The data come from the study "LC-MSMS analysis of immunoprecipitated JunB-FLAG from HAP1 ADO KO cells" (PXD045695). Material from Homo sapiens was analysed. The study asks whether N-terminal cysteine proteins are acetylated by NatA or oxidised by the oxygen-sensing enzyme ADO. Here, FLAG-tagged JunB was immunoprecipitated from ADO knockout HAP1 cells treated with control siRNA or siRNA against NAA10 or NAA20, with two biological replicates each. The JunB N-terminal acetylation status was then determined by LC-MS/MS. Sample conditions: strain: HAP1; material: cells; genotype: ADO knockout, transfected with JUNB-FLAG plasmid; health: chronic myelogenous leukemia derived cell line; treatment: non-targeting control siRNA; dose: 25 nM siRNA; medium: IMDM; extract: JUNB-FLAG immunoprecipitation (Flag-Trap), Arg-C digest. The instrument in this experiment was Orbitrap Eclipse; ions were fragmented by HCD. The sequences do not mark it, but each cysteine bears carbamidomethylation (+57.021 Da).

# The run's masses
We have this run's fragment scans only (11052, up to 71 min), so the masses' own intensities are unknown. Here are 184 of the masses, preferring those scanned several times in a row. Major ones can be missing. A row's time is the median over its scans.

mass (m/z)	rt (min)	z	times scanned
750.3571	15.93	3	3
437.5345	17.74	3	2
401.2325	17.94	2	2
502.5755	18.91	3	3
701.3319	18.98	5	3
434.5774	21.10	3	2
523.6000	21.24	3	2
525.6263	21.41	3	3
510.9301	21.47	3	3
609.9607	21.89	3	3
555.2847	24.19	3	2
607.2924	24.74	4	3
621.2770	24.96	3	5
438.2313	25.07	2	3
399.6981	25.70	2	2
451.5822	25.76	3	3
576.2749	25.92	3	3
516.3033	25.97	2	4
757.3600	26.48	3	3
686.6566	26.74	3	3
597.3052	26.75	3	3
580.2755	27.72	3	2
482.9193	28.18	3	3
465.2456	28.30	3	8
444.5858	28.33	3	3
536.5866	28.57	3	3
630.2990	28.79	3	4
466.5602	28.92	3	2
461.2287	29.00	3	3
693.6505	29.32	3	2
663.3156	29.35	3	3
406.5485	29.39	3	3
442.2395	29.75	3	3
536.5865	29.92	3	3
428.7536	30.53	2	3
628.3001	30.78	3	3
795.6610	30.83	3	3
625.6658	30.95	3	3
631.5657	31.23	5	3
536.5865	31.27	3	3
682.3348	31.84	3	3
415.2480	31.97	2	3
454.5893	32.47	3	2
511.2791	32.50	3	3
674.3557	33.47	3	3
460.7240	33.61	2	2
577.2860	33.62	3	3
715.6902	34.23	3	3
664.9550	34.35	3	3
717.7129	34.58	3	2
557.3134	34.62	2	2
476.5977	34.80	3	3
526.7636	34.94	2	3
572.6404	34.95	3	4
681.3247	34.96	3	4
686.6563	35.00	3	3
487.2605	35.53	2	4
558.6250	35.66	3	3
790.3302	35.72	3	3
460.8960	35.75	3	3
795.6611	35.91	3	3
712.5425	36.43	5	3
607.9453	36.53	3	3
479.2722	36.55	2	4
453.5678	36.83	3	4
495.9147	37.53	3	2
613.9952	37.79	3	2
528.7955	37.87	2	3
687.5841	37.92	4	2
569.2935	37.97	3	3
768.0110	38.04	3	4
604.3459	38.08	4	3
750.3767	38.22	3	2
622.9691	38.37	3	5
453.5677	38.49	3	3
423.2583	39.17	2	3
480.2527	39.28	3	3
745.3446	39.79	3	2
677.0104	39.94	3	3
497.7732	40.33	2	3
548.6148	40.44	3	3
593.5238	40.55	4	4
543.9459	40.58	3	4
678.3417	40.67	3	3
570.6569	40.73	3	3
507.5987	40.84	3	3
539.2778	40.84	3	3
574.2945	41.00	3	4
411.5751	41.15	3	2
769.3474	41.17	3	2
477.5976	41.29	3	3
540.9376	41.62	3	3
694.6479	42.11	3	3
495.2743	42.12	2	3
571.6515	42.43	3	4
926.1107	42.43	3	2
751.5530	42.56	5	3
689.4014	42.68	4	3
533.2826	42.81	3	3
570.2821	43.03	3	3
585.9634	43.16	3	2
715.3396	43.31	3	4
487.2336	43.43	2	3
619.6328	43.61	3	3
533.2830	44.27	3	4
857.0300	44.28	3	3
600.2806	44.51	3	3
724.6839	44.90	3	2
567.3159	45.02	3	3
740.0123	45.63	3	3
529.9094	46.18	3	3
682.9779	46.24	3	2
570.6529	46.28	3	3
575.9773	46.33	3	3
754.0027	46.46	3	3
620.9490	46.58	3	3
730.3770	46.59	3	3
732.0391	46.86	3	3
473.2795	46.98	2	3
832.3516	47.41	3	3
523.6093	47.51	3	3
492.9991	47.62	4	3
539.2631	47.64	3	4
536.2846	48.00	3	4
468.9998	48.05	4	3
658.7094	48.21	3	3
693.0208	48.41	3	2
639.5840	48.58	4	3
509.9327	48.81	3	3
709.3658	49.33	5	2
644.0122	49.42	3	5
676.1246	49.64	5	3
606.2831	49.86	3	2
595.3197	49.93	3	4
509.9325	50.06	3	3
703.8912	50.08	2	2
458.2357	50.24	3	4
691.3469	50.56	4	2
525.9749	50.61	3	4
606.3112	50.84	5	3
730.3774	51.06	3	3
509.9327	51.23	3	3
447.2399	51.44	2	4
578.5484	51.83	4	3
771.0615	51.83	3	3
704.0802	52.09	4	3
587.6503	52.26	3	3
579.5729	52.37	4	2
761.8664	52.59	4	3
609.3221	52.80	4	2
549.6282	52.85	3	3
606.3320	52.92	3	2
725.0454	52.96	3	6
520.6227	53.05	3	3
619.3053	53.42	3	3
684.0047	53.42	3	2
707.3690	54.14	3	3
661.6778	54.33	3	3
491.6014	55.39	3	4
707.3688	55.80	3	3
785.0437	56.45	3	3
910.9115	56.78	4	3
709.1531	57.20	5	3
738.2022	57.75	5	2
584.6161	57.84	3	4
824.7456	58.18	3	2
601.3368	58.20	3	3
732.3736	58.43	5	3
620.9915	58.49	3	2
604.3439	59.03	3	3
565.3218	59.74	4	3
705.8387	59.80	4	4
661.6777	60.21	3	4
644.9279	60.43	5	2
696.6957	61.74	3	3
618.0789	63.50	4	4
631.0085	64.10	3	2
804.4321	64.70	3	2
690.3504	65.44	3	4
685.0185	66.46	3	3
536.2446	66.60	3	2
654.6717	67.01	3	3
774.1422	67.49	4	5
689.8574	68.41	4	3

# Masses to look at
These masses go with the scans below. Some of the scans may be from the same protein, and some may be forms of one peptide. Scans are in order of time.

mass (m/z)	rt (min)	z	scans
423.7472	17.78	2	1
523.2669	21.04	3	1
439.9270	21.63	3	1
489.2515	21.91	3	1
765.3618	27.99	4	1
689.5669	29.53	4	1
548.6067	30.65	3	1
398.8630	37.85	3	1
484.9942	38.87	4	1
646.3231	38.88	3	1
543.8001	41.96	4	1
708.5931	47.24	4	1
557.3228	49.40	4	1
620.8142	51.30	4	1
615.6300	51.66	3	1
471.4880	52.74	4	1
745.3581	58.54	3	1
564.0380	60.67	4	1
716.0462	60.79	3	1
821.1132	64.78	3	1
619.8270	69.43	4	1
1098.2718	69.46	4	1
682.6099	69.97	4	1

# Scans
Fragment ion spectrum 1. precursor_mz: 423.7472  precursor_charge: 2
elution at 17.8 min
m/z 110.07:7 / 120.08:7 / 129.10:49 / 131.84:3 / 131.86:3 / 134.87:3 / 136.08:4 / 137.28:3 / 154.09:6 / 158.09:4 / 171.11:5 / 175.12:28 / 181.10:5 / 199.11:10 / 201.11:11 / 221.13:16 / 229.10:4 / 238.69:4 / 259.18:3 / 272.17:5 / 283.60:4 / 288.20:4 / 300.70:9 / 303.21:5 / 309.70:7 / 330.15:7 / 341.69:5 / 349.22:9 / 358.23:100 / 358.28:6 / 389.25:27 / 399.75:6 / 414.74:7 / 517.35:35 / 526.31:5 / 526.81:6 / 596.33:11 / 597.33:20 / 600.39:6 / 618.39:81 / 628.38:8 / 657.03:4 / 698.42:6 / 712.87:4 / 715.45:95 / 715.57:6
Hits:
* MPTKTLR	99%
Protein: Small ribosomal subunit protein uS10 (RPS20, P60866)
Assigned peaks: 158.09 is y1-NH3, 171.11 is PT-CO internal, 175.12 is y1, 181.10 is PT-H2O internal, 199.11 is PT internal, 201.11 is a2, 229.10 is b2, 259.18 is y4++, 288.20 is y2, 300.70 is y5-H2O++, 309.70 is y5++, 330.15 is b3, 349.22 is y6-H2O++, 358.23 is y6++, 389.25 is y3, 414.74 is prec-H2O++, 517.35 is y4, 600.39 is y5-H2O, 618.39 is y5, 698.42 is y6-NH3, 715.45 is y6

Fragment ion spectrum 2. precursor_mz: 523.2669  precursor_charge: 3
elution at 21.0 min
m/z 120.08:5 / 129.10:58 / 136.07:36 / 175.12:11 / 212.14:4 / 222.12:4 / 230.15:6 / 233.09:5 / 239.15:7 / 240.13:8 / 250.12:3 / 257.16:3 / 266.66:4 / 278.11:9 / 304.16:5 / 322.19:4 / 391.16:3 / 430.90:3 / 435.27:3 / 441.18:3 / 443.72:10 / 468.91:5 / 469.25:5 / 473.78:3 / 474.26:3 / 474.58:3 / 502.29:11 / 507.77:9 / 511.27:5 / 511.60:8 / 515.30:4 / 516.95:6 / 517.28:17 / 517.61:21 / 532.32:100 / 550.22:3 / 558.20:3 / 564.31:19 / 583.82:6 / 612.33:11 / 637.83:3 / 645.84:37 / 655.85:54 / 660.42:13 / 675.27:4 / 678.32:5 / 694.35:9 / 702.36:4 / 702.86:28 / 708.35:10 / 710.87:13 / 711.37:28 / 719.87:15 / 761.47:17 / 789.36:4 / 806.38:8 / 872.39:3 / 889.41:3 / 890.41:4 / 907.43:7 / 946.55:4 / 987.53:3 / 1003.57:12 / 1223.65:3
Hits:
* YNYLKPRAEEER	99%
Protein: ATP synthase F(0) complex subunit e, mitochondrial (ATP5ME, P56385)
Assigned peaks: 136.07 is Y immonium, 175.12 is y1, 250.12 is a2, 278.11 is b2, 304.16 is y2, 430.90 is y10+++, 441.18 is b3, 443.72 is y7++, 468.91 is y11+++, 469.25 is y11+++ 13C, 507.77 is y8++, 564.31 is y9++, 645.84 is y10++, 694.35 is y11-NH3++, 702.86 is y11++
Another precursor seems to contribute: KQSGYGGQTKPIFR (3+, m/z 522.95): 257.16 is b2, 322.19 is y2, 435.27 is y3, 532.32 is y4, 660.42 is y5, 678.32 is b7, 761.47 is y6, 806.38 is b8, 907.43 is b9, 946.55 is y8, 1003.57 is y9, 1223.65 is y11

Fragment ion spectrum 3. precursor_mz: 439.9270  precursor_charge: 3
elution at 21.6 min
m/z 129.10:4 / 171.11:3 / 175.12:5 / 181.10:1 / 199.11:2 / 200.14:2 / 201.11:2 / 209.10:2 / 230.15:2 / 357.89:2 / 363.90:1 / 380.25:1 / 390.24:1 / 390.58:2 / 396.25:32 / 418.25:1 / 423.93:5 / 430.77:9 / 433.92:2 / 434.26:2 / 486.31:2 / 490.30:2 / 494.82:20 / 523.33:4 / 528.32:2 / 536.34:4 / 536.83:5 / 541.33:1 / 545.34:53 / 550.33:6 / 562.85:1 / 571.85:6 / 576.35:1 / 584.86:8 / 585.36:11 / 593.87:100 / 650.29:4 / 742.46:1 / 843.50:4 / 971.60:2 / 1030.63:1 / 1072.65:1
Compared with scan 1, the neutral mass is about 471.28 Da heavier. Recurring here: scan 1's y1. Moved by the same mass, divided by the ion's charge: scan 1's y4++ to 494.82 (y8++ here), y5++ to 545.34 (y9++ here), y6++ to 593.87 (y10++ here).
Hits:
* MPTKTLRITTR	99%
Protein: Small ribosomal subunit protein uS10 (RPS20, P60866)
Assigned peaks: 171.11 is PT-CO internal, 175.12 is y1, 181.10 is PT-H2O internal, 199.11 is PT internal, 201.11 is a2, 230.15 is TK internal, 363.90 is y9+++, 380.25 is y6++, 396.25 is y10+++, 430.77 is y7++, 433.92 is prec-H2O+++, 434.26 is prec-NH3+++, 486.31 is y8-NH3++, 490.30 is y4, 494.82 is y8++, 536.34 is y9-H2O++, 536.83 is y9-NH3++, 541.33 is PTKTL internal, 545.34 is y9++, 584.86 is y10-H2O++, 585.36 is y10-NH3++, 593.87 is y10++, 742.46 is y6-NH3, 843.50 is y7-NH3, 971.60 is y8-NH3, 1072.65 is y9-NH3

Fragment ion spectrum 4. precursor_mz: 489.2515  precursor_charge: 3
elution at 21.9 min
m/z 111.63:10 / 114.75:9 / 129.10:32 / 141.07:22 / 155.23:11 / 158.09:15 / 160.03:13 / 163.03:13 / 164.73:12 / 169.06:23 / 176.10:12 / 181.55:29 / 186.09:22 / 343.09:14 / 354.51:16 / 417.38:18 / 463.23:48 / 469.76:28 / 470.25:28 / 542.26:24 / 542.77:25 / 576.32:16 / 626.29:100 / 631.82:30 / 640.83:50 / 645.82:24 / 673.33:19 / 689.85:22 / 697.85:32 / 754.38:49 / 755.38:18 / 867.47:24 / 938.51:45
Hits:
* ANENVALKYSSNR	99%
Protein: Kinesin-like protein KIF14 (KIF14, Q15058)
Assigned peaks: 158.09 is a2, 169.06 is b2-NH3, 186.09 is b2, 463.23 is y4, 469.76 is y8++, 576.32 is y10++, 626.29 is y5, 631.82 is y11-H2O++, 640.83 is y11++, 697.85 is y12++, 754.38 is y6, 867.47 is y7, 938.51 is y8

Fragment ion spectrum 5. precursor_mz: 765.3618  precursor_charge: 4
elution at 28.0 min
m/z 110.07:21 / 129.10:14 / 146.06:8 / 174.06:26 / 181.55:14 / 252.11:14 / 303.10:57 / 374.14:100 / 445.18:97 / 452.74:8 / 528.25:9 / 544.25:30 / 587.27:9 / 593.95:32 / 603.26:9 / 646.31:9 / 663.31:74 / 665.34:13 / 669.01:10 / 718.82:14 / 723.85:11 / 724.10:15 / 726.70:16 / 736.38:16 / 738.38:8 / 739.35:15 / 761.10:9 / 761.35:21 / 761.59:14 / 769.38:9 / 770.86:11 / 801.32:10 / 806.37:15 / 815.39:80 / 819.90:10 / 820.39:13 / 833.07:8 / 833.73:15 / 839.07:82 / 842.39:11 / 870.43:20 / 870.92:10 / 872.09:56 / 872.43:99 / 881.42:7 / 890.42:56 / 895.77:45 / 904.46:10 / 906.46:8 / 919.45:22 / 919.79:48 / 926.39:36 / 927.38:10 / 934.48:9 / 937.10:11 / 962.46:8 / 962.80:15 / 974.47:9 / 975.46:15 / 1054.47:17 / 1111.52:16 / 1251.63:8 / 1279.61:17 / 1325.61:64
Hits:
* [Acetyl]-MEAAVAPGRDAPAPAASQPSGCGKHNSPER	90%
Protein: Selenocysteine lyase (SCLY, Q96I15)
Assigned peaks: 110.07 is H immonium, 146.06 is a1, 174.06 is b1, 252.11 is HN internal, 303.10 is b2, 374.14 is b3, 445.18 is b4, 544.25 is b5, 593.95 is y17+++, 663.31 is y12++, 718.82 is y13-NH3++, 739.35 is y6, 761.10 is prec-NH3++++, 761.35 is prec-NH3++++ 13C, 761.59 is prec-NH3++++ 13C2, 806.37 is y15++, 815.39 is y24+++, 839.07 is y25+++, 872.09 is y26+++, 872.43 is y26+++ 13C, 881.42 is y17-H2O++, 890.42 is y17++, 895.77 is y27+++, 906.46 is y8-H2O, 919.45 is y28+++, 919.79 is y28+++ 13C, 962.46 is y29+++, 962.80 is y29+++ 13C, 974.47 is y19++, 1111.52 is b11, 1279.61 is b13, 1325.61 is y12

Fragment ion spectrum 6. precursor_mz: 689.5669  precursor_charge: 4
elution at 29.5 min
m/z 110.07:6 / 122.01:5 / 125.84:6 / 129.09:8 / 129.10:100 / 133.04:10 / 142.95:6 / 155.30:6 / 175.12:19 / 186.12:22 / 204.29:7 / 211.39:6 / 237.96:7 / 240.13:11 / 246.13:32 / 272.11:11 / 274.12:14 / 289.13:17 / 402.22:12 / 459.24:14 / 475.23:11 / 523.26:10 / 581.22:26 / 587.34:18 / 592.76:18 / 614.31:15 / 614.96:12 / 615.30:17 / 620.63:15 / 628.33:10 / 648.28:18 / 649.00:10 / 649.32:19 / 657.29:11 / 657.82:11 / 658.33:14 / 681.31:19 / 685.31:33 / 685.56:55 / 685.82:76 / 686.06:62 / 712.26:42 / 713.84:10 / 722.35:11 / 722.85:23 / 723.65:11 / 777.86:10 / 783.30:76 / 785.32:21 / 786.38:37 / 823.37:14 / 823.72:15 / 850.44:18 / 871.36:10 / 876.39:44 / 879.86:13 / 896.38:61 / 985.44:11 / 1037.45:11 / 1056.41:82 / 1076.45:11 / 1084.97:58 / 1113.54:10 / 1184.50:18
Hits:
* KCIGKPGGSLDNSEQKCIAMCMDR	99%
Protein: Mitochondrial import inner membrane translocase subunit Tim13 (TIMM13, Q9Y5L4)
Assigned peaks: 133.04 is C(cam) immonium, 175.12 is y1, 186.12 is GK internal, 246.13 is CI-CO internal, 272.11 is b2-NH3, 274.12 is CI internal, 289.13 is b2, 402.22 is b3, 459.24 is b4, 581.22 is y4, 587.34 is b5, 592.76 is y9++, 614.31 is b12++, 620.63 is b17+++, 648.28 is y10-NH3++, 649.32 is b13-NH3++, 657.82 is b13++, 658.33 is b18+++, 685.31 is prec-NH3++++, 685.56 is prec-NH3++++ 13C, 685.82 is prec-NH3++++ 13C2, 686.06 is prec-NH3++++ 13C3, 712.26 is y5, 713.84 is b14-NH3++, 722.35 is b14++, 723.65 is y19+++, 777.86 is b15-NH3++, 783.30 is y6, 786.38 is b15++, 850.44 is b16++, 876.39 is y23+++, 896.38 is y7, 1056.41 is y8, 1076.45 is y19-NH3++, 1084.97 is y19++, 1184.50 is y9

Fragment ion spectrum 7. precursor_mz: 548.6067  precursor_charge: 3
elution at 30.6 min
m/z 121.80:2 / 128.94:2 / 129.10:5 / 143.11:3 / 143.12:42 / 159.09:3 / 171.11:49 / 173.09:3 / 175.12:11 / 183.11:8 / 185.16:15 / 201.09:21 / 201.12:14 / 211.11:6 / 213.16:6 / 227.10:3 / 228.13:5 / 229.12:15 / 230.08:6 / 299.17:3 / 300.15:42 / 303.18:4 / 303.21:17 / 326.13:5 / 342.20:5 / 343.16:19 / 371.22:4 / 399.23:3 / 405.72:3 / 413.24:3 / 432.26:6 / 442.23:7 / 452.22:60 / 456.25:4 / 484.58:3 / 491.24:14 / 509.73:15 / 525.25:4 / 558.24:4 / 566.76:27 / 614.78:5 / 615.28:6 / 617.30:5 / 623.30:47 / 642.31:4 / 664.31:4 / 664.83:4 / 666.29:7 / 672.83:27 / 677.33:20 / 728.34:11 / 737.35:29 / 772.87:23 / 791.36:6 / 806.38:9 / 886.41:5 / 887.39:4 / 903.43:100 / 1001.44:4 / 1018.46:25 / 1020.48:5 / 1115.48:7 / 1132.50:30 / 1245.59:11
Hits:
* VAEVLNDPENMEKR	99%
Protein: Kinesin light chain 1 (KLC1, Q07866)
Assigned peaks: 143.12 is a2, 171.11 is b2, 173.09 is AE-CO internal, 175.12 is y1, 185.16 is VL-CO internal, 201.09 is AE internal, 201.12 is EV-CO internal, 211.11 is EV-H2O internal, 213.16 is VL internal, 227.10 is PE internal, 228.13 is LN internal, 229.12 is EV internal, 230.08 is ND internal, 300.15 is b3, 303.21 is y2, 342.20 is EVL internal, 343.16 is LND internal, 399.23 is b4, 432.26 is y3, 442.23 is VLND internal, 452.22 is y7++, 509.73 is y8++, 558.24 is y9-NH3++, 566.76 is y9++, 614.78 is y10-NH3++, 615.28 is y10-NH3++ 13C, 623.30 is y10++, 664.31 is y11-NH3++, 672.83 is y11++, 677.33 is y5, 728.34 is y12-H2O++, 737.35 is y12++, 772.87 is y13++, 806.38 is y6, 886.41 is y7-NH3, 903.43 is y7, 1001.44 is y8-NH3, 1018.46 is y8, 1115.48 is y9-NH3, 1132.50 is y9, 1245.59 is y10

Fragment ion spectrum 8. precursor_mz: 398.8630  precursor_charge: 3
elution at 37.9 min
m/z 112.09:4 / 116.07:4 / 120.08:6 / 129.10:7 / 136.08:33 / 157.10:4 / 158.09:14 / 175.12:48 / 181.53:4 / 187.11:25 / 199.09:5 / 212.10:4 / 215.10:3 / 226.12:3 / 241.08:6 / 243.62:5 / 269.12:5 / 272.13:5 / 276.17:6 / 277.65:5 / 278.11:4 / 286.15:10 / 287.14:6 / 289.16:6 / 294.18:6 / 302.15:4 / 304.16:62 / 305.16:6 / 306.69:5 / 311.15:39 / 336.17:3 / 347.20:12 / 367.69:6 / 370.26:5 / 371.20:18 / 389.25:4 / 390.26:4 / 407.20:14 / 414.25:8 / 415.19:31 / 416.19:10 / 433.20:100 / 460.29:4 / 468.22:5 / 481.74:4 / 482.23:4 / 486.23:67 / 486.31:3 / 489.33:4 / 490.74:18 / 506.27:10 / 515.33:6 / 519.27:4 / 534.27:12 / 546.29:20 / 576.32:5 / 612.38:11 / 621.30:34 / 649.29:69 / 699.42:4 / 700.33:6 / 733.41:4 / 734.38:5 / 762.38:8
Hits:
* DVRDYLEER	99%
Protein: Selenocysteine lyase (SCLY, Q96I15)
Assigned peaks: 112.09 is R-NH3 immonium, 136.08 is Y immonium, 158.09 is y1-NH3, 175.12 is y1, 187.11 is a2, 215.10 is b2, 243.62 is b4++, 272.13 is RD internal, 286.15 is y2-H2O, 287.14 is y2-NH3, 304.16 is y2, 371.20 is b3, 415.19 is y3-H2O, 433.20 is y3, 468.22 is b4-H2O, 481.74 is y7-H2O++, 482.23 is y7-NH3++, 486.23 is b4, 490.74 is y7++, 534.27 is VRDY internal, 546.29 is y4, 621.30 is a5, 649.29 is b5, 734.38 is a6, 762.38 is b6

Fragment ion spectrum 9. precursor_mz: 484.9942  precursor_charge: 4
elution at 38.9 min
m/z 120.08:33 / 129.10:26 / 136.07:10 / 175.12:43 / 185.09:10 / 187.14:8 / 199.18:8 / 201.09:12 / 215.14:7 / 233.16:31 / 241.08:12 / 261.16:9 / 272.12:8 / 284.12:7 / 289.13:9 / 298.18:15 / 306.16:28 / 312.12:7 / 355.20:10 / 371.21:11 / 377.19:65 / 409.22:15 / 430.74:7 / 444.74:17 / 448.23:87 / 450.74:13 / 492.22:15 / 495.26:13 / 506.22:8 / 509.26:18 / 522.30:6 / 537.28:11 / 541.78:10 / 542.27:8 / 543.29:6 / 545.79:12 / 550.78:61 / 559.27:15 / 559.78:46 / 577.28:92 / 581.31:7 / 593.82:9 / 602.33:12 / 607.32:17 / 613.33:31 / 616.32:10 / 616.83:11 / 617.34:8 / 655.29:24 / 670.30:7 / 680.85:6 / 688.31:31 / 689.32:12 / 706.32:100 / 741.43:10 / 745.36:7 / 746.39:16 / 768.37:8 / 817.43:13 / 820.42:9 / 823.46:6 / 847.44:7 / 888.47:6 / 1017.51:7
Hits:
* RQGKFEAAETLEEAAMR	99%
Protein: Kinesin light chain 1 (KLC1, Q07866)
Assigned peaks: 120.08 is F immonium, 175.12 is y1, 187.14 is TL-CO internal, 201.09 is EA internal, 215.14 is TL internal, 272.12 is EAA internal, 289.13 is y2-NH3, 306.16 is y2, 377.19 is y3, 409.22 is b7++, 444.74 is b8++, 448.23 is y4, 509.26 is b9++, 550.78 is b10-H2O++, 559.27 is y5-H2O, 559.78 is b10++, 577.28 is y5, 607.32 is b11-H2O++, 616.32 is b11++, 616.83 is b11++ 13C, 617.34 is b5, 680.85 is b12++, 688.31 is y6-H2O, 706.32 is y6, 745.36 is b13++, 746.39 is b6, 817.43 is b7, 888.47 is b8, 1017.51 is b9

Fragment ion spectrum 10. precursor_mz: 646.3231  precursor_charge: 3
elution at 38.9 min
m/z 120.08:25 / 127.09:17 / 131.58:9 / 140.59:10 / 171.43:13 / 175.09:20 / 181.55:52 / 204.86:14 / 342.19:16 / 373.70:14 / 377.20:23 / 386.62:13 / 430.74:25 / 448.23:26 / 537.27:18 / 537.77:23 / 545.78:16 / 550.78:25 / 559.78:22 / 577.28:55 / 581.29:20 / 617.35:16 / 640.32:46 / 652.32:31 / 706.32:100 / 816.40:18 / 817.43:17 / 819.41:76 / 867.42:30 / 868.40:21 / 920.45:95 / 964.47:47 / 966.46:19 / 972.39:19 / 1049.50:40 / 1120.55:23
Same neutral mass as scan 9, at another charge and at about the same time. Shared peaks include that scan's b5, b7, b10++, y3, y4, y5 and y6.
Hits:
* RQGKFEAAETLEEAAMR	99%
Protein: Kinesin light chain 1 (KLC1, Q07866)
Assigned peaks: 120.08 is F immonium, 342.19 is b3, 373.70 is b6++, 377.20 is y3, 448.23 is y4, 550.78 is b10-H2O++, 559.78 is b10++, 577.28 is y5, 617.35 is b5, 640.32 is prec-H2O+++, 706.32 is y6, 816.40 is b15++, 817.43 is b7, 819.41 is y7, 920.45 is y8, 1049.50 is y9, 1120.55 is y10
Another precursor seems to contribute: AMNQQHMMPSQAFQMR (3+, m/z 645.95): 581.29 is y4, 652.32 is y5, 867.42 is y7, 964.47 is y8, 972.39 is b8

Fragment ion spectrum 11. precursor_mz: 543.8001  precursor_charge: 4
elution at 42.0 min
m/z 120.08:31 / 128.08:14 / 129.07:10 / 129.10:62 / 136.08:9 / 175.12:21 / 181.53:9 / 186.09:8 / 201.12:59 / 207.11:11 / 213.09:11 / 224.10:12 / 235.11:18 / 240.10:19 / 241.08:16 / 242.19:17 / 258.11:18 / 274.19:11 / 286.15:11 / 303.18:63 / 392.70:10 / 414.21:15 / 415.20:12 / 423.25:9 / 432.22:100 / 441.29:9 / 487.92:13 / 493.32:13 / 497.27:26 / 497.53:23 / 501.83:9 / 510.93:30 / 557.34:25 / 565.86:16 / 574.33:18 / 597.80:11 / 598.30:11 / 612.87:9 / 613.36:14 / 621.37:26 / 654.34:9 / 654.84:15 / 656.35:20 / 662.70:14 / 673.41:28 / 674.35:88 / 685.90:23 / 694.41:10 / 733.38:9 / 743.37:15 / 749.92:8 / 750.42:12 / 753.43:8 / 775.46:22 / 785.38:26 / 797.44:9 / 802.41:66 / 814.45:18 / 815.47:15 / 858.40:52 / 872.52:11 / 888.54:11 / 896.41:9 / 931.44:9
Hits:
* LKNAFVKALQQEQEIEQR	99%
Protein: Transcriptional repressor p66-beta (GATAD2B, Q8WXI9)
Assigned peaks: 120.08 is F immonium, 175.12 is y1, 186.09 is NA internal, 240.10 is QE-H2O internal, 242.19 is b2, 258.11 is QE internal, 286.15 is y2-NH3, 303.18 is y2, 392.70 is y6-H2O++, 414.21 is y3-H2O, 415.20 is y3-NH3, 432.22 is y3, 441.29 is KALQ internal, 493.32 is b9++, 557.34 is b10++, 574.33 is b5, 612.87 is b11-NH3++, 621.37 is b11++, 656.35 is y5-H2O, 673.41 is b6, 674.35 is y5, 685.90 is b12++, 749.92 is b13++, 750.42 is b13++ 13C, 785.38 is y6-NH3, 802.41 is y6, 814.45 is b14++, 872.52 is b8, 931.44 is y7

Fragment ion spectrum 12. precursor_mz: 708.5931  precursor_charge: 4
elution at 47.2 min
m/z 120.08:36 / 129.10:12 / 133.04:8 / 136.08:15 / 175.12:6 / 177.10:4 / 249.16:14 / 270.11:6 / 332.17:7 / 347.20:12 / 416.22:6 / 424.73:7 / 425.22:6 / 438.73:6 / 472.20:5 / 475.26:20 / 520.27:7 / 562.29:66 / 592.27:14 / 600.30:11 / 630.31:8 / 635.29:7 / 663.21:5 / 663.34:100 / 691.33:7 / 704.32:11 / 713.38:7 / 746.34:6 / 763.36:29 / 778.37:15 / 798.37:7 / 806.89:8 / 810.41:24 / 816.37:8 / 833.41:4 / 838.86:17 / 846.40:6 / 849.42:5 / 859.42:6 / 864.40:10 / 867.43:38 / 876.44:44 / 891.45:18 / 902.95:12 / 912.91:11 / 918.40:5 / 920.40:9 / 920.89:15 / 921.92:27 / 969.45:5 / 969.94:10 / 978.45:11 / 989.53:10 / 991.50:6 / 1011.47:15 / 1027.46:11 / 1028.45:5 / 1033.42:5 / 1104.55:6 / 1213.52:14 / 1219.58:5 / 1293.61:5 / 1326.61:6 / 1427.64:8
Hits:
* LYKDDQLLDDGKTLGECGFTSQTAR	90%
Assigned peaks: 120.08 is F immonium, 133.04 is C(cam) immonium, 136.08 is Y immonium, 175.12 is y1, 249.16 is a2, 332.17 is y6++, 347.20 is y3, 438.73 is b7++, 472.20 is DDQL internal, 475.26 is y4, 520.27 is b4, 562.29 is y5, 635.29 is b5, 663.34 is y6, 746.34 is b6-NH3, 763.36 is b6, 778.37 is y14++, 798.37 is y15-NH3++, 806.89 is y15++, 810.41 is y7, 849.42 is y8-H2O, 859.42 is b7-NH3, 864.40 is y16++, 867.43 is y8, 876.44 is b7, 902.95 is b16++, 912.91 is y17-H2O++, 921.92 is y17++, 969.45 is y18-H2O++, 969.94 is y18-NH3++, 978.45 is y18++, 989.53 is b8, 1011.47 is b18++, 1027.46 is y9, 1104.55 is b9, 1213.52 is y11, 1219.58 is b10, 1293.61 is b23++, 1326.61 is y12, 1427.64 is y13

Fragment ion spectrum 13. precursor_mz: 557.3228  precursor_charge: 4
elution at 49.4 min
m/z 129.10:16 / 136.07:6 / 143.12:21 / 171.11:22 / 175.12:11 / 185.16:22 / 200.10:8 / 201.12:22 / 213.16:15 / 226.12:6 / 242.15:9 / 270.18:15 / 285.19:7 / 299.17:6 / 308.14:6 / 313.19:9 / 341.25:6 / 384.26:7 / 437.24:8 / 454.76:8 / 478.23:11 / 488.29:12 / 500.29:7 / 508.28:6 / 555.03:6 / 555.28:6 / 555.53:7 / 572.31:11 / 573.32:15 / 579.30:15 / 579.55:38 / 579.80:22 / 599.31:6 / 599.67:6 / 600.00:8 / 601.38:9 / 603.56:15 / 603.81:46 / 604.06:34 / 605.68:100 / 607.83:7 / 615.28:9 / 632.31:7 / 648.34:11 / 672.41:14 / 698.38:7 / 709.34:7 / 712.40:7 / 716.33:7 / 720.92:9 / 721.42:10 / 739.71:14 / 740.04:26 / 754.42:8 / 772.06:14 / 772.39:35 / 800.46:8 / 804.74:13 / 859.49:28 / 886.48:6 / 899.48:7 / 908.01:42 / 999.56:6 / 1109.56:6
Hits:
* VAAGLPPILVHTDAAQALGKQR	99%
Protein: Selenocysteine lyase (SCLY, Q96I15)
Assigned peaks: 143.12 is a2, 171.11 is b2, 175.12 is y1, 200.10 is AAG internal, 242.15 is b3, 299.17 is b4, 313.19 is QAL internal, 488.29 is y4, 573.32 is y16+++, 601.38 is y5, 605.68 is y17+++, 648.34 is y12++, 672.41 is y6, 754.42 is y14++, 800.46 is y7, 859.49 is y16++, 908.01 is y17++
Another precursor seems to contribute: VLGVPPPQIFWKKENESLTHSTDR (5+, m/z 556.50): 213.16 is b2, 270.18 is b3, 478.23 is y4, 615.28 is y5, 716.33 is y6

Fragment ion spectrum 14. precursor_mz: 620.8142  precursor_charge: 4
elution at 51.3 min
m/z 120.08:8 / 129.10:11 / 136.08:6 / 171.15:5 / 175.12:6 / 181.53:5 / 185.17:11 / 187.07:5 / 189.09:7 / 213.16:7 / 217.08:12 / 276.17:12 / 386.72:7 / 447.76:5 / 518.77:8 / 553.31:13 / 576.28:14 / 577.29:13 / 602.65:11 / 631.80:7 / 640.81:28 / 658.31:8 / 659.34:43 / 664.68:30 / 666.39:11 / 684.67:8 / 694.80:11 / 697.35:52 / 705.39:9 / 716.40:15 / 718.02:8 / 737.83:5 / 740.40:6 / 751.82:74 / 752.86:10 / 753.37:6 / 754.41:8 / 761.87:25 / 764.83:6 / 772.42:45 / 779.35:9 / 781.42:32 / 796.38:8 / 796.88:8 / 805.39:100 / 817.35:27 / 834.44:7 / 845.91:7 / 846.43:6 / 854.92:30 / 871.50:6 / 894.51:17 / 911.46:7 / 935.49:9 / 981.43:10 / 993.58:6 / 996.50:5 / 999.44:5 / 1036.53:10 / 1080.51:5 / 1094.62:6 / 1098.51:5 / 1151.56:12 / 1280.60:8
Hits:
* NKESSLLVSELEDTTEKTAETR	99%
Protein: Kinesin-like protein KIF14 (KIF14, Q15058)
Assigned peaks: 175.12 is y1, 185.17 is LV-CO internal, 189.09 is ES-CO internal, 213.16 is LV internal, 217.08 is ES internal, 276.17 is y2, 386.72 is b7++, 518.77 is y9++, 576.28 is y10++, 577.29 is y5, 631.80 is y11-H2O++, 640.81 is y11++, 659.34 is b6, 697.35 is y12++, 705.39 is y6, 752.86 is y13-H2O++, 754.41 is b7-H2O, 761.87 is y13++, 772.42 is b7, 796.38 is y14-H2O++, 796.88 is y14-H2O++ 13C, 805.39 is y14++, 834.44 is y7, 845.91 is y15-H2O++, 854.92 is y15++, 871.50 is b8, 911.46 is y16++, 935.49 is y8, 1036.53 is y9, 1151.56 is y10, 1280.60 is y11

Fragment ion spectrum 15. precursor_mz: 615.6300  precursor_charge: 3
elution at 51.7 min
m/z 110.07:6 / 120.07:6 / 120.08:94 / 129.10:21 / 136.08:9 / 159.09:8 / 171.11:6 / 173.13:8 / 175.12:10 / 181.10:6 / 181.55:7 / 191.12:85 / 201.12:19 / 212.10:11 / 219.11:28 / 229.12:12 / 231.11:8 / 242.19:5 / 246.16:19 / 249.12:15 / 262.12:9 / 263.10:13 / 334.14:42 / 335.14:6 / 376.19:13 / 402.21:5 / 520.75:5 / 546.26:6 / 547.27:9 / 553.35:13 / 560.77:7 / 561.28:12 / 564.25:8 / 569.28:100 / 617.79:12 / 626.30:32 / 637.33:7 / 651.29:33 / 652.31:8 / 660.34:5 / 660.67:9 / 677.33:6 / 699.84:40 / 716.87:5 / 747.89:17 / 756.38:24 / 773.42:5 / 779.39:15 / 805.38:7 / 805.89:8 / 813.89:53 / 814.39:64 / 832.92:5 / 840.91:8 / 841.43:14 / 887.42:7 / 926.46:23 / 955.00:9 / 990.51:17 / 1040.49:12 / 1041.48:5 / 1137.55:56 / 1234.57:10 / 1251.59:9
Hits:
* AFDLFNPNFKSTCQR	99%
Protein: Small ribosomal subunit protein mS23 (MRPS23, Q9Y3D9)
Assigned peaks: 120.08 is F immonium, 175.12 is y1, 191.12 is a2, 201.12 is DL-CO internal, 212.10 is NP internal, 219.11 is b2, 229.12 is DL internal, 262.12 is FN internal, 263.10 is FD internal, 334.14 is b3, 376.19 is FDL internal, 520.75 is y8++, 560.77 is y9-NH3++, 564.25 is y4, 569.28 is y9++, 617.79 is y10-NH3++, 626.30 is y10++, 651.29 is y5, 699.84 is y11++, 756.38 is y12++, 779.39 is y6, 805.38 is b7, 813.89 is y13++, 814.39 is y13++ 13C, 887.42 is y14++, 926.46 is y7, 1040.49 is y8, 1137.55 is y9, 1234.57 is y10-NH3, 1251.59 is y10

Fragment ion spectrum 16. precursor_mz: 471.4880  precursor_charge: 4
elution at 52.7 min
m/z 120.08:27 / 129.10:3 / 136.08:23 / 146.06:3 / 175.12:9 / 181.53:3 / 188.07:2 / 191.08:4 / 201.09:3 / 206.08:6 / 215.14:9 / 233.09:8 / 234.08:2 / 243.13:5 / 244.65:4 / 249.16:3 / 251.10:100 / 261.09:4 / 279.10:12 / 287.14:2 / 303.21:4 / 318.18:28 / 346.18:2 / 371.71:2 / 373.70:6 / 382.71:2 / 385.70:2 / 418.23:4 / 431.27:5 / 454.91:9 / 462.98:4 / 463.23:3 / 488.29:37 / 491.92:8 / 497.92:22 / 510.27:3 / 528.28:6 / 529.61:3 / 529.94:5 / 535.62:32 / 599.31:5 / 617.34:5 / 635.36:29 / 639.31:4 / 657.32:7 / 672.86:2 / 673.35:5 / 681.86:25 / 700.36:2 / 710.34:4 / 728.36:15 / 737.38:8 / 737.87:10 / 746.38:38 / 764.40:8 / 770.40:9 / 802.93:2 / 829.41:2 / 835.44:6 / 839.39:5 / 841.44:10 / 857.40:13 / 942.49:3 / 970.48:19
Hits:
* DYLEERLEAEFGQKR	99%
Protein: Selenocysteine lyase (SCLY, Q96I15)
Assigned peaks: 120.08 is F immonium, 136.08 is Y immonium, 175.12 is y1, 201.09 is EA internal, 215.14 is LE-CO internal, 243.13 is LE internal, 244.65 is y4++, 251.10 is a2, 261.09 is b2-H2O, 279.10 is b2, 303.21 is y2, 318.18 is y5++, 373.70 is y6-H2O++, 382.71 is y6++, 418.23 is y7++, 431.27 is y3, 454.91 is y11+++, 488.29 is y4, 497.92 is y12+++, 528.28 is LEER internal, 535.62 is y13+++, 617.34 is y10++, 635.36 is y5, 672.86 is y11-H2O++, 673.35 is y11-NH3++, 681.86 is y11++, 737.38 is y12-H2O++, 737.87 is y12-NH3++, 746.38 is y12++, 764.40 is y6, 802.93 is y13++, 835.44 is y7

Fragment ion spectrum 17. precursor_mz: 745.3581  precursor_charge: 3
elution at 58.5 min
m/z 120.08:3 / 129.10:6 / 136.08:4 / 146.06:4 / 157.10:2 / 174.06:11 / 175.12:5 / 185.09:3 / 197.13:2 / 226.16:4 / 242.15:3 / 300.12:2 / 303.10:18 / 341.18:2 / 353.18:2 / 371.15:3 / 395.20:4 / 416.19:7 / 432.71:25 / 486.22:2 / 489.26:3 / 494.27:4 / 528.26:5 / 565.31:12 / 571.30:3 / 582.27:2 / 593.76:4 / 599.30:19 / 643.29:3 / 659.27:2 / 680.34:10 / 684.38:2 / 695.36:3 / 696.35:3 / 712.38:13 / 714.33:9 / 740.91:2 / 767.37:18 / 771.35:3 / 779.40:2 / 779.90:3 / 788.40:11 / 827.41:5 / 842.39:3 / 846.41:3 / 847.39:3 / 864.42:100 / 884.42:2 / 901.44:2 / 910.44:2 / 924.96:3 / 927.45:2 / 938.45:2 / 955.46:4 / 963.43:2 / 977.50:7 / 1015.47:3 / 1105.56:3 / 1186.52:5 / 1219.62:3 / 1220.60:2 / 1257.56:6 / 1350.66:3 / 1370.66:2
Hits:
* [Acetyl]-MELQDPKMNGALPSDAVGYR	99%
Protein: Sodium-coupled neutral amino acid transporter 5 (SLC38A5, Q8WUX1)
Assigned peaks: 129.10 is VG-CO internal, 136.08 is Y immonium, 146.06 is a1, 157.10 is VG internal, 174.06 is b1, 175.12 is y1, 185.09 is PS internal, 226.16 is PK internal, 242.15 is LQ internal, 300.12 is PSD internal, 303.10 is b2, 341.18 is DPK internal, 395.20 is y3, 416.19 is b3, 432.71 is y8++, 486.22 is ELQD internal, 489.26 is y9++, 494.27 is y4, 528.26 is PKMNG internal, 565.31 is y5, 593.76 is b10++, 599.30 is PKMNGA internal, 659.27 is b5, 680.34 is y6, 767.37 is y7, 779.40 is y15-H2O++, 779.90 is y15-H2O++ 13C, 788.40 is y15++, 846.41 is y8-H2O, 847.39 is y8-NH3, 864.42 is y8, 884.42 is b7, 901.44 is y17-NH3++, 977.50 is y9, 1015.47 is b8, 1105.56 is y11, 1186.52 is b10, 1219.62 is y12, 1257.56 is b11, 1350.66 is y13, 1370.66 is b12

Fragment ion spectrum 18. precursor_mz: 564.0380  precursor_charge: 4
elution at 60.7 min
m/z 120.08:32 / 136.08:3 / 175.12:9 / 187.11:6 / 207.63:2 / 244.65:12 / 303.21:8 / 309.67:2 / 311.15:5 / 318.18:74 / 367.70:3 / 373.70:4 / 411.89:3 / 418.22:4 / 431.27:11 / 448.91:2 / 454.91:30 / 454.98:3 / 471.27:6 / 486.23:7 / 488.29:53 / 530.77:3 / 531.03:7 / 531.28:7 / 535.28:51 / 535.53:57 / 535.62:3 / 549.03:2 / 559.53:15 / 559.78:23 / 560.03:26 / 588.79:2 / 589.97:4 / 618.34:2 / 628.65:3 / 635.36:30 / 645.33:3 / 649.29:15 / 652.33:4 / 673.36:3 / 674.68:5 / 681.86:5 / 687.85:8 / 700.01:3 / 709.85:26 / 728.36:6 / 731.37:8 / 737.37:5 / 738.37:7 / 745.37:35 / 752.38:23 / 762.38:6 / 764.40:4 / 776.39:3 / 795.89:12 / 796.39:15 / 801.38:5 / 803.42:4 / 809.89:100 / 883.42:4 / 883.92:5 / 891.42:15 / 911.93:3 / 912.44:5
Against scan 16, the neutral mass is about 370.20 Da heavier. Shared peaks include that scan's y4, y4++, y5, y5++, y6, y7++, y11++ and y11+++. Moved by the same mass: that scan's b2 to 649.29 (b5 here).
Hits:
* DVRDYLEERLEAEFGQKR	99%
Protein: Selenocysteine lyase (SCLY, Q96I15)
Assigned peaks: 120.08 is F immonium, 136.08 is Y immonium, 175.12 is y1, 187.11 is a2, 207.63 is y3-NH3++, 244.65 is y4++, 303.21 is y2, 309.67 is y5-NH3++, 318.18 is y5++, 373.70 is y6-H2O++, 411.89 is y10+++, 418.22 is y7++, 431.27 is y3, 454.91 is y11+++, 471.27 is y4-NH3, 486.23 is b4, 488.29 is y4, 530.77 is y9-NH3++, 535.28 is y17++++, 535.53 is y17++++ 13C, 559.53 is prec-H2O++++, 559.78 is prec-NH3++++, 560.03 is prec-NH3++++ 13C, 588.79 is b9++, 589.97 is y14+++, 618.34 is y5-NH3, 635.36 is y5, 645.33 is b10++, 649.29 is b5, 681.86 is y11++, 709.85 is b11++, 737.37 is y12-H2O++, 745.37 is b12++, 762.38 is b6, 764.40 is y6, 801.38 is b13-NH3++, 809.89 is b13++, 883.42 is b14++, 883.92 is b14++ 13C, 891.42 is b7, 911.93 is b15++

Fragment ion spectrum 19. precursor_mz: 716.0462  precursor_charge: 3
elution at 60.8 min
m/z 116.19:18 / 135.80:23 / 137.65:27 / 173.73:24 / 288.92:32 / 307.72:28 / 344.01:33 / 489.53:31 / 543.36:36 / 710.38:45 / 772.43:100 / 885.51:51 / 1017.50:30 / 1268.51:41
Hits:
* DQNKYKDAANLLNDALAIR	60%
Protein: Kinesin light chain 1 (KLC1, Q07866), if the peptide is right
Assigned peaks: 543.36 is y5, 710.38 is prec-NH3+++, 772.43 is y7, 885.51 is y8

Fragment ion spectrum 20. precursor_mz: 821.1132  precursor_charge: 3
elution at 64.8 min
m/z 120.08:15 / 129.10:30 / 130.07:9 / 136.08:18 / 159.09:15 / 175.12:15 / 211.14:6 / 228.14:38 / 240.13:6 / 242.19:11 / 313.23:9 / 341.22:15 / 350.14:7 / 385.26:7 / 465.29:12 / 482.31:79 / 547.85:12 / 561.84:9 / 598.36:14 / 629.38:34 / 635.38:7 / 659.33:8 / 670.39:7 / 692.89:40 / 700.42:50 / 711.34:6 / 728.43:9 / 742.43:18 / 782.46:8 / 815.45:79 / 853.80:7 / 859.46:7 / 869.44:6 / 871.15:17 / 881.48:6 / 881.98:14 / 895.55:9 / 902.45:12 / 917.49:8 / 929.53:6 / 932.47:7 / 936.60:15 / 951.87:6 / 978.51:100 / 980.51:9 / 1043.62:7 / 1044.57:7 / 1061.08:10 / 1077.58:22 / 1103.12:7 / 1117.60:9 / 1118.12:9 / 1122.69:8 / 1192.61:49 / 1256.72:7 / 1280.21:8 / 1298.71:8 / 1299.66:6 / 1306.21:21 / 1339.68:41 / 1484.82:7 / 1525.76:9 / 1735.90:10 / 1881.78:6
Hits:
* AGVLKEKPLWFDVYDAFPPLR	99%
Protein: Small ribosomal subunit protein mS23 (MRPS23, Q9Y3D9)
Assigned peaks: 120.08 is F immonium, 136.08 is Y immonium, 159.09 is W immonium, 175.12 is y1, 211.14 is PL internal, 228.14 is b3, 242.19 is LK internal, 313.23 is a4, 341.22 is b4, 385.26 is y3, 465.29 is y4-NH3, 482.31 is y4, 561.84 is b10++, 598.36 is b6, 629.38 is y5, 635.38 is b11++, 659.33 is PLWFD internal, 692.89 is b12++, 700.42 is y6, 742.43 is b13++, 815.45 is y7, 881.48 is b15++, 936.60 is b9, 978.51 is y8, 1061.08 is y17++, 1077.58 is y9, 1117.60 is y18++, 1192.61 is y10, 1339.68 is y11, 1525.76 is y12, 1735.90 is y14

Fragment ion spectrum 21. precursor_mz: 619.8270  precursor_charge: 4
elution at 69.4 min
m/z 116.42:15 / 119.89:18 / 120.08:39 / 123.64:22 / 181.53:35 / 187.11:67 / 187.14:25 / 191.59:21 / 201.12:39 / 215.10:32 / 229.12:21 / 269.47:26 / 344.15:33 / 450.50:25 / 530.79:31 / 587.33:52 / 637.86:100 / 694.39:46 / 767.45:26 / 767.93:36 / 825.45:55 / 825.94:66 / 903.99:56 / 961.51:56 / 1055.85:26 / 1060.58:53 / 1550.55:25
Hits:
* VDVEDLGVDFLTIVGHKFYGPR	90%
Protein: Selenocysteine lyase (SCLY, Q96I15)
Assigned peaks: 120.08 is F immonium, 187.11 is a2, 201.12 is VE-CO internal, 215.10 is b2, 229.12 is VE internal, 344.15 is DVE internal, 530.79 is y9++, 587.33 is y10++, 637.86 is y11++, 694.39 is y12++, 767.93 is y13++, 825.45 is y14++, 825.94 is y14++ 13C, 961.51 is y8, 1060.58 is y9

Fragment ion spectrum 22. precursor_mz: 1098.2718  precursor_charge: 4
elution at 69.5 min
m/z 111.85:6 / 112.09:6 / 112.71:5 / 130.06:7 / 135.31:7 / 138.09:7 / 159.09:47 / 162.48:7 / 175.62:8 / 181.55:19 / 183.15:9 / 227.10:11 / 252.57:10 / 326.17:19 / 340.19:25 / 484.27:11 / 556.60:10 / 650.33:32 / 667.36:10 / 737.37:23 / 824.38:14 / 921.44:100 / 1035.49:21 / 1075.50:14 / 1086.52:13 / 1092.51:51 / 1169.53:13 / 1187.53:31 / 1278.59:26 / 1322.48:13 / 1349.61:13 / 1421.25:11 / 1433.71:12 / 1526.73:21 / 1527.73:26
Hits:
* KVYMDYNATTPLEPEVIQAMTKAMWEAWGNPSSPYSAGR	90%
Protein: Selenocysteine lyase (SCLY, Q96I15)
Assigned peaks: 159.09 is W immonium, 227.10 is EP internal, 340.19 is PLE internal, 650.33 is y6, 737.37 is y7, 824.38 is y8, 921.44 is y9, 1035.49 is y10, 1075.50 is y11-NH3, 1092.51 is y11, 1169.53 is b10-H2O, 1187.53 is b10, 1278.59 is y12, 1349.61 is y13, 1526.73 is b13, 1527.73 is b13 13C

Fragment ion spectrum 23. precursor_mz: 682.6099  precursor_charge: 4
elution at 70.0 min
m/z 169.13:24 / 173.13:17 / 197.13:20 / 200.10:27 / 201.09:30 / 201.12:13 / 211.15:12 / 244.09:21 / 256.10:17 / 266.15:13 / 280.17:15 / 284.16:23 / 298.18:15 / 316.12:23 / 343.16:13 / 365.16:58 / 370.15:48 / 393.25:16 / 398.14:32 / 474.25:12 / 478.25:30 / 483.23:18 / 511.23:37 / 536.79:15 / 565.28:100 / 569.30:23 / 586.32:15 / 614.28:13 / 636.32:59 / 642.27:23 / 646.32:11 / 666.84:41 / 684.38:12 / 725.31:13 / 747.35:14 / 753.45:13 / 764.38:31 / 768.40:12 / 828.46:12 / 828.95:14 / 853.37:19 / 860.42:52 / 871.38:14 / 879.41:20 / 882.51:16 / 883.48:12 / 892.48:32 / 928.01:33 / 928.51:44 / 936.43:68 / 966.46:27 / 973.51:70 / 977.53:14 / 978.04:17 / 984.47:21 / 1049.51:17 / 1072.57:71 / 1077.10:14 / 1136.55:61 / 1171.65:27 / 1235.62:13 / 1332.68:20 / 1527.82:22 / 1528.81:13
Hits:
* STTRAEVDLVVQDLKQAVAQLEDQA	90%
Protein: Selenocysteine lyase (SCLY, Q96I15)
Assigned peaks: 200.10 is y2-H2O, 201.09 is y2-NH3, 316.12 is y3-NH3, 478.25 is b9-H2O++, 536.79 is b10++, 586.32 is b11++, 646.32 is b6, 828.46 is b15++, 860.42 is b8, 883.48 is b16-H2O++, 892.48 is b16++, 928.01 is b17++, 928.51 is b17++ 13C, 973.51 is b9, 1072.57 is b10, 1077.10 is b20++, 1171.65 is b11, 1527.82 is b14

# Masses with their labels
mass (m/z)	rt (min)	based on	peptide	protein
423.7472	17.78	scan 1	MPTKTLR	RPS20
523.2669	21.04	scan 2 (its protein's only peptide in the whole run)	YNYLKPRAEEER	ATP5ME (rests on one peptide)
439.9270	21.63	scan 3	MPTKTLRITTR	RPS20
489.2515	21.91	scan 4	ANENVALKYSSNR	KIF14
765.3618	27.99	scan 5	[Acetyl]-MEAAVAPGRDAPAPAASQPSGCGKHNSPER	SCLY
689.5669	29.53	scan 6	KCIGKPGGSLDNSEQKCIAMCMDR	TIMM13
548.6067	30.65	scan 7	VAEVLNDPENMEKR	KLC1
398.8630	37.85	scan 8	DVRDYLEER	SCLY
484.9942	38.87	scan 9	RQGKFEAAETLEEAAMR	KLC1
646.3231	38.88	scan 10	RQGKFEAAETLEEAAMR	KLC1
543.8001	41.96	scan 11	LKNAFVKALQQEQEIEQR	GATAD2B
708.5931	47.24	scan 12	LYKDDQLLDDGKTLGECGFTSQTAR	-
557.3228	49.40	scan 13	VAAGLPPILVHTDAAQALGKQR	SCLY
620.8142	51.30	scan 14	NKESSLLVSELEDTTEKTAETR	KIF14
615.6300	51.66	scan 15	AFDLFNPNFKSTCQR	MRPS23
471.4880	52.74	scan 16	DYLEERLEAEFGQKR	SCLY
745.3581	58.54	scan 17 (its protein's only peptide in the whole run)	[Acetyl]-MELQDPKMNGALPSDAVGYR	SLC38A5 (rests on one peptide)
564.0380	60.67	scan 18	DVRDYLEERLEAEFGQKR	SCLY
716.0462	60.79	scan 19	DQNKYKDAANLLNDALAIR (uncertain)	KLC1, if the peptide is right
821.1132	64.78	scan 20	AGVLKEKPLWFDVYDAFPPLR	MRPS23
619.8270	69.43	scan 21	VDVEDLGVDFLTIVGHKFYGPR	SCLY
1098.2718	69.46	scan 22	KVYMDYNATTPLEPEVIQAMTKAMWEAWGNPSSPYSAGR	SCLY
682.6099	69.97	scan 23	STTRAEVDLVVQDLKQAVAQLEDQA	SCLY

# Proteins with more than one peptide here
- Scans 1 and 3: 2 peptides of Small ribosomal subunit protein uS10 (RPS20, P60866). These scans cover residues 56-66 of its 119 residues.
- Scans 4 and 14: 2 peptides of Kinesin-like protein KIF14 (KIF14, Q15058). These scans cover residues 97-118 and 206-218 of its 1648 residues.
- Scans 5, 8, 13, 16, 18, 21, 22 and 23: 8 peptides of Selenocysteine lyase (SCLY, Q96I15). These scans cover residues 1-69, 221-264, 325-342 and 421-445 of its 445 residues.
- Scans 7, 9 and 10: 2 peptides of Kinesin light chain 1 (KLC1, Q07866). These scans cover residues 476-492 and 506-519 of its 573 residues. Scan 19 may belong here too.
- Scans 15 and 20: 2 peptides of Small ribosomal subunit protein mS23 (MRPS23, Q9Y3D9). These scans cover residues 22-42 and 84-98 of its 190 residues.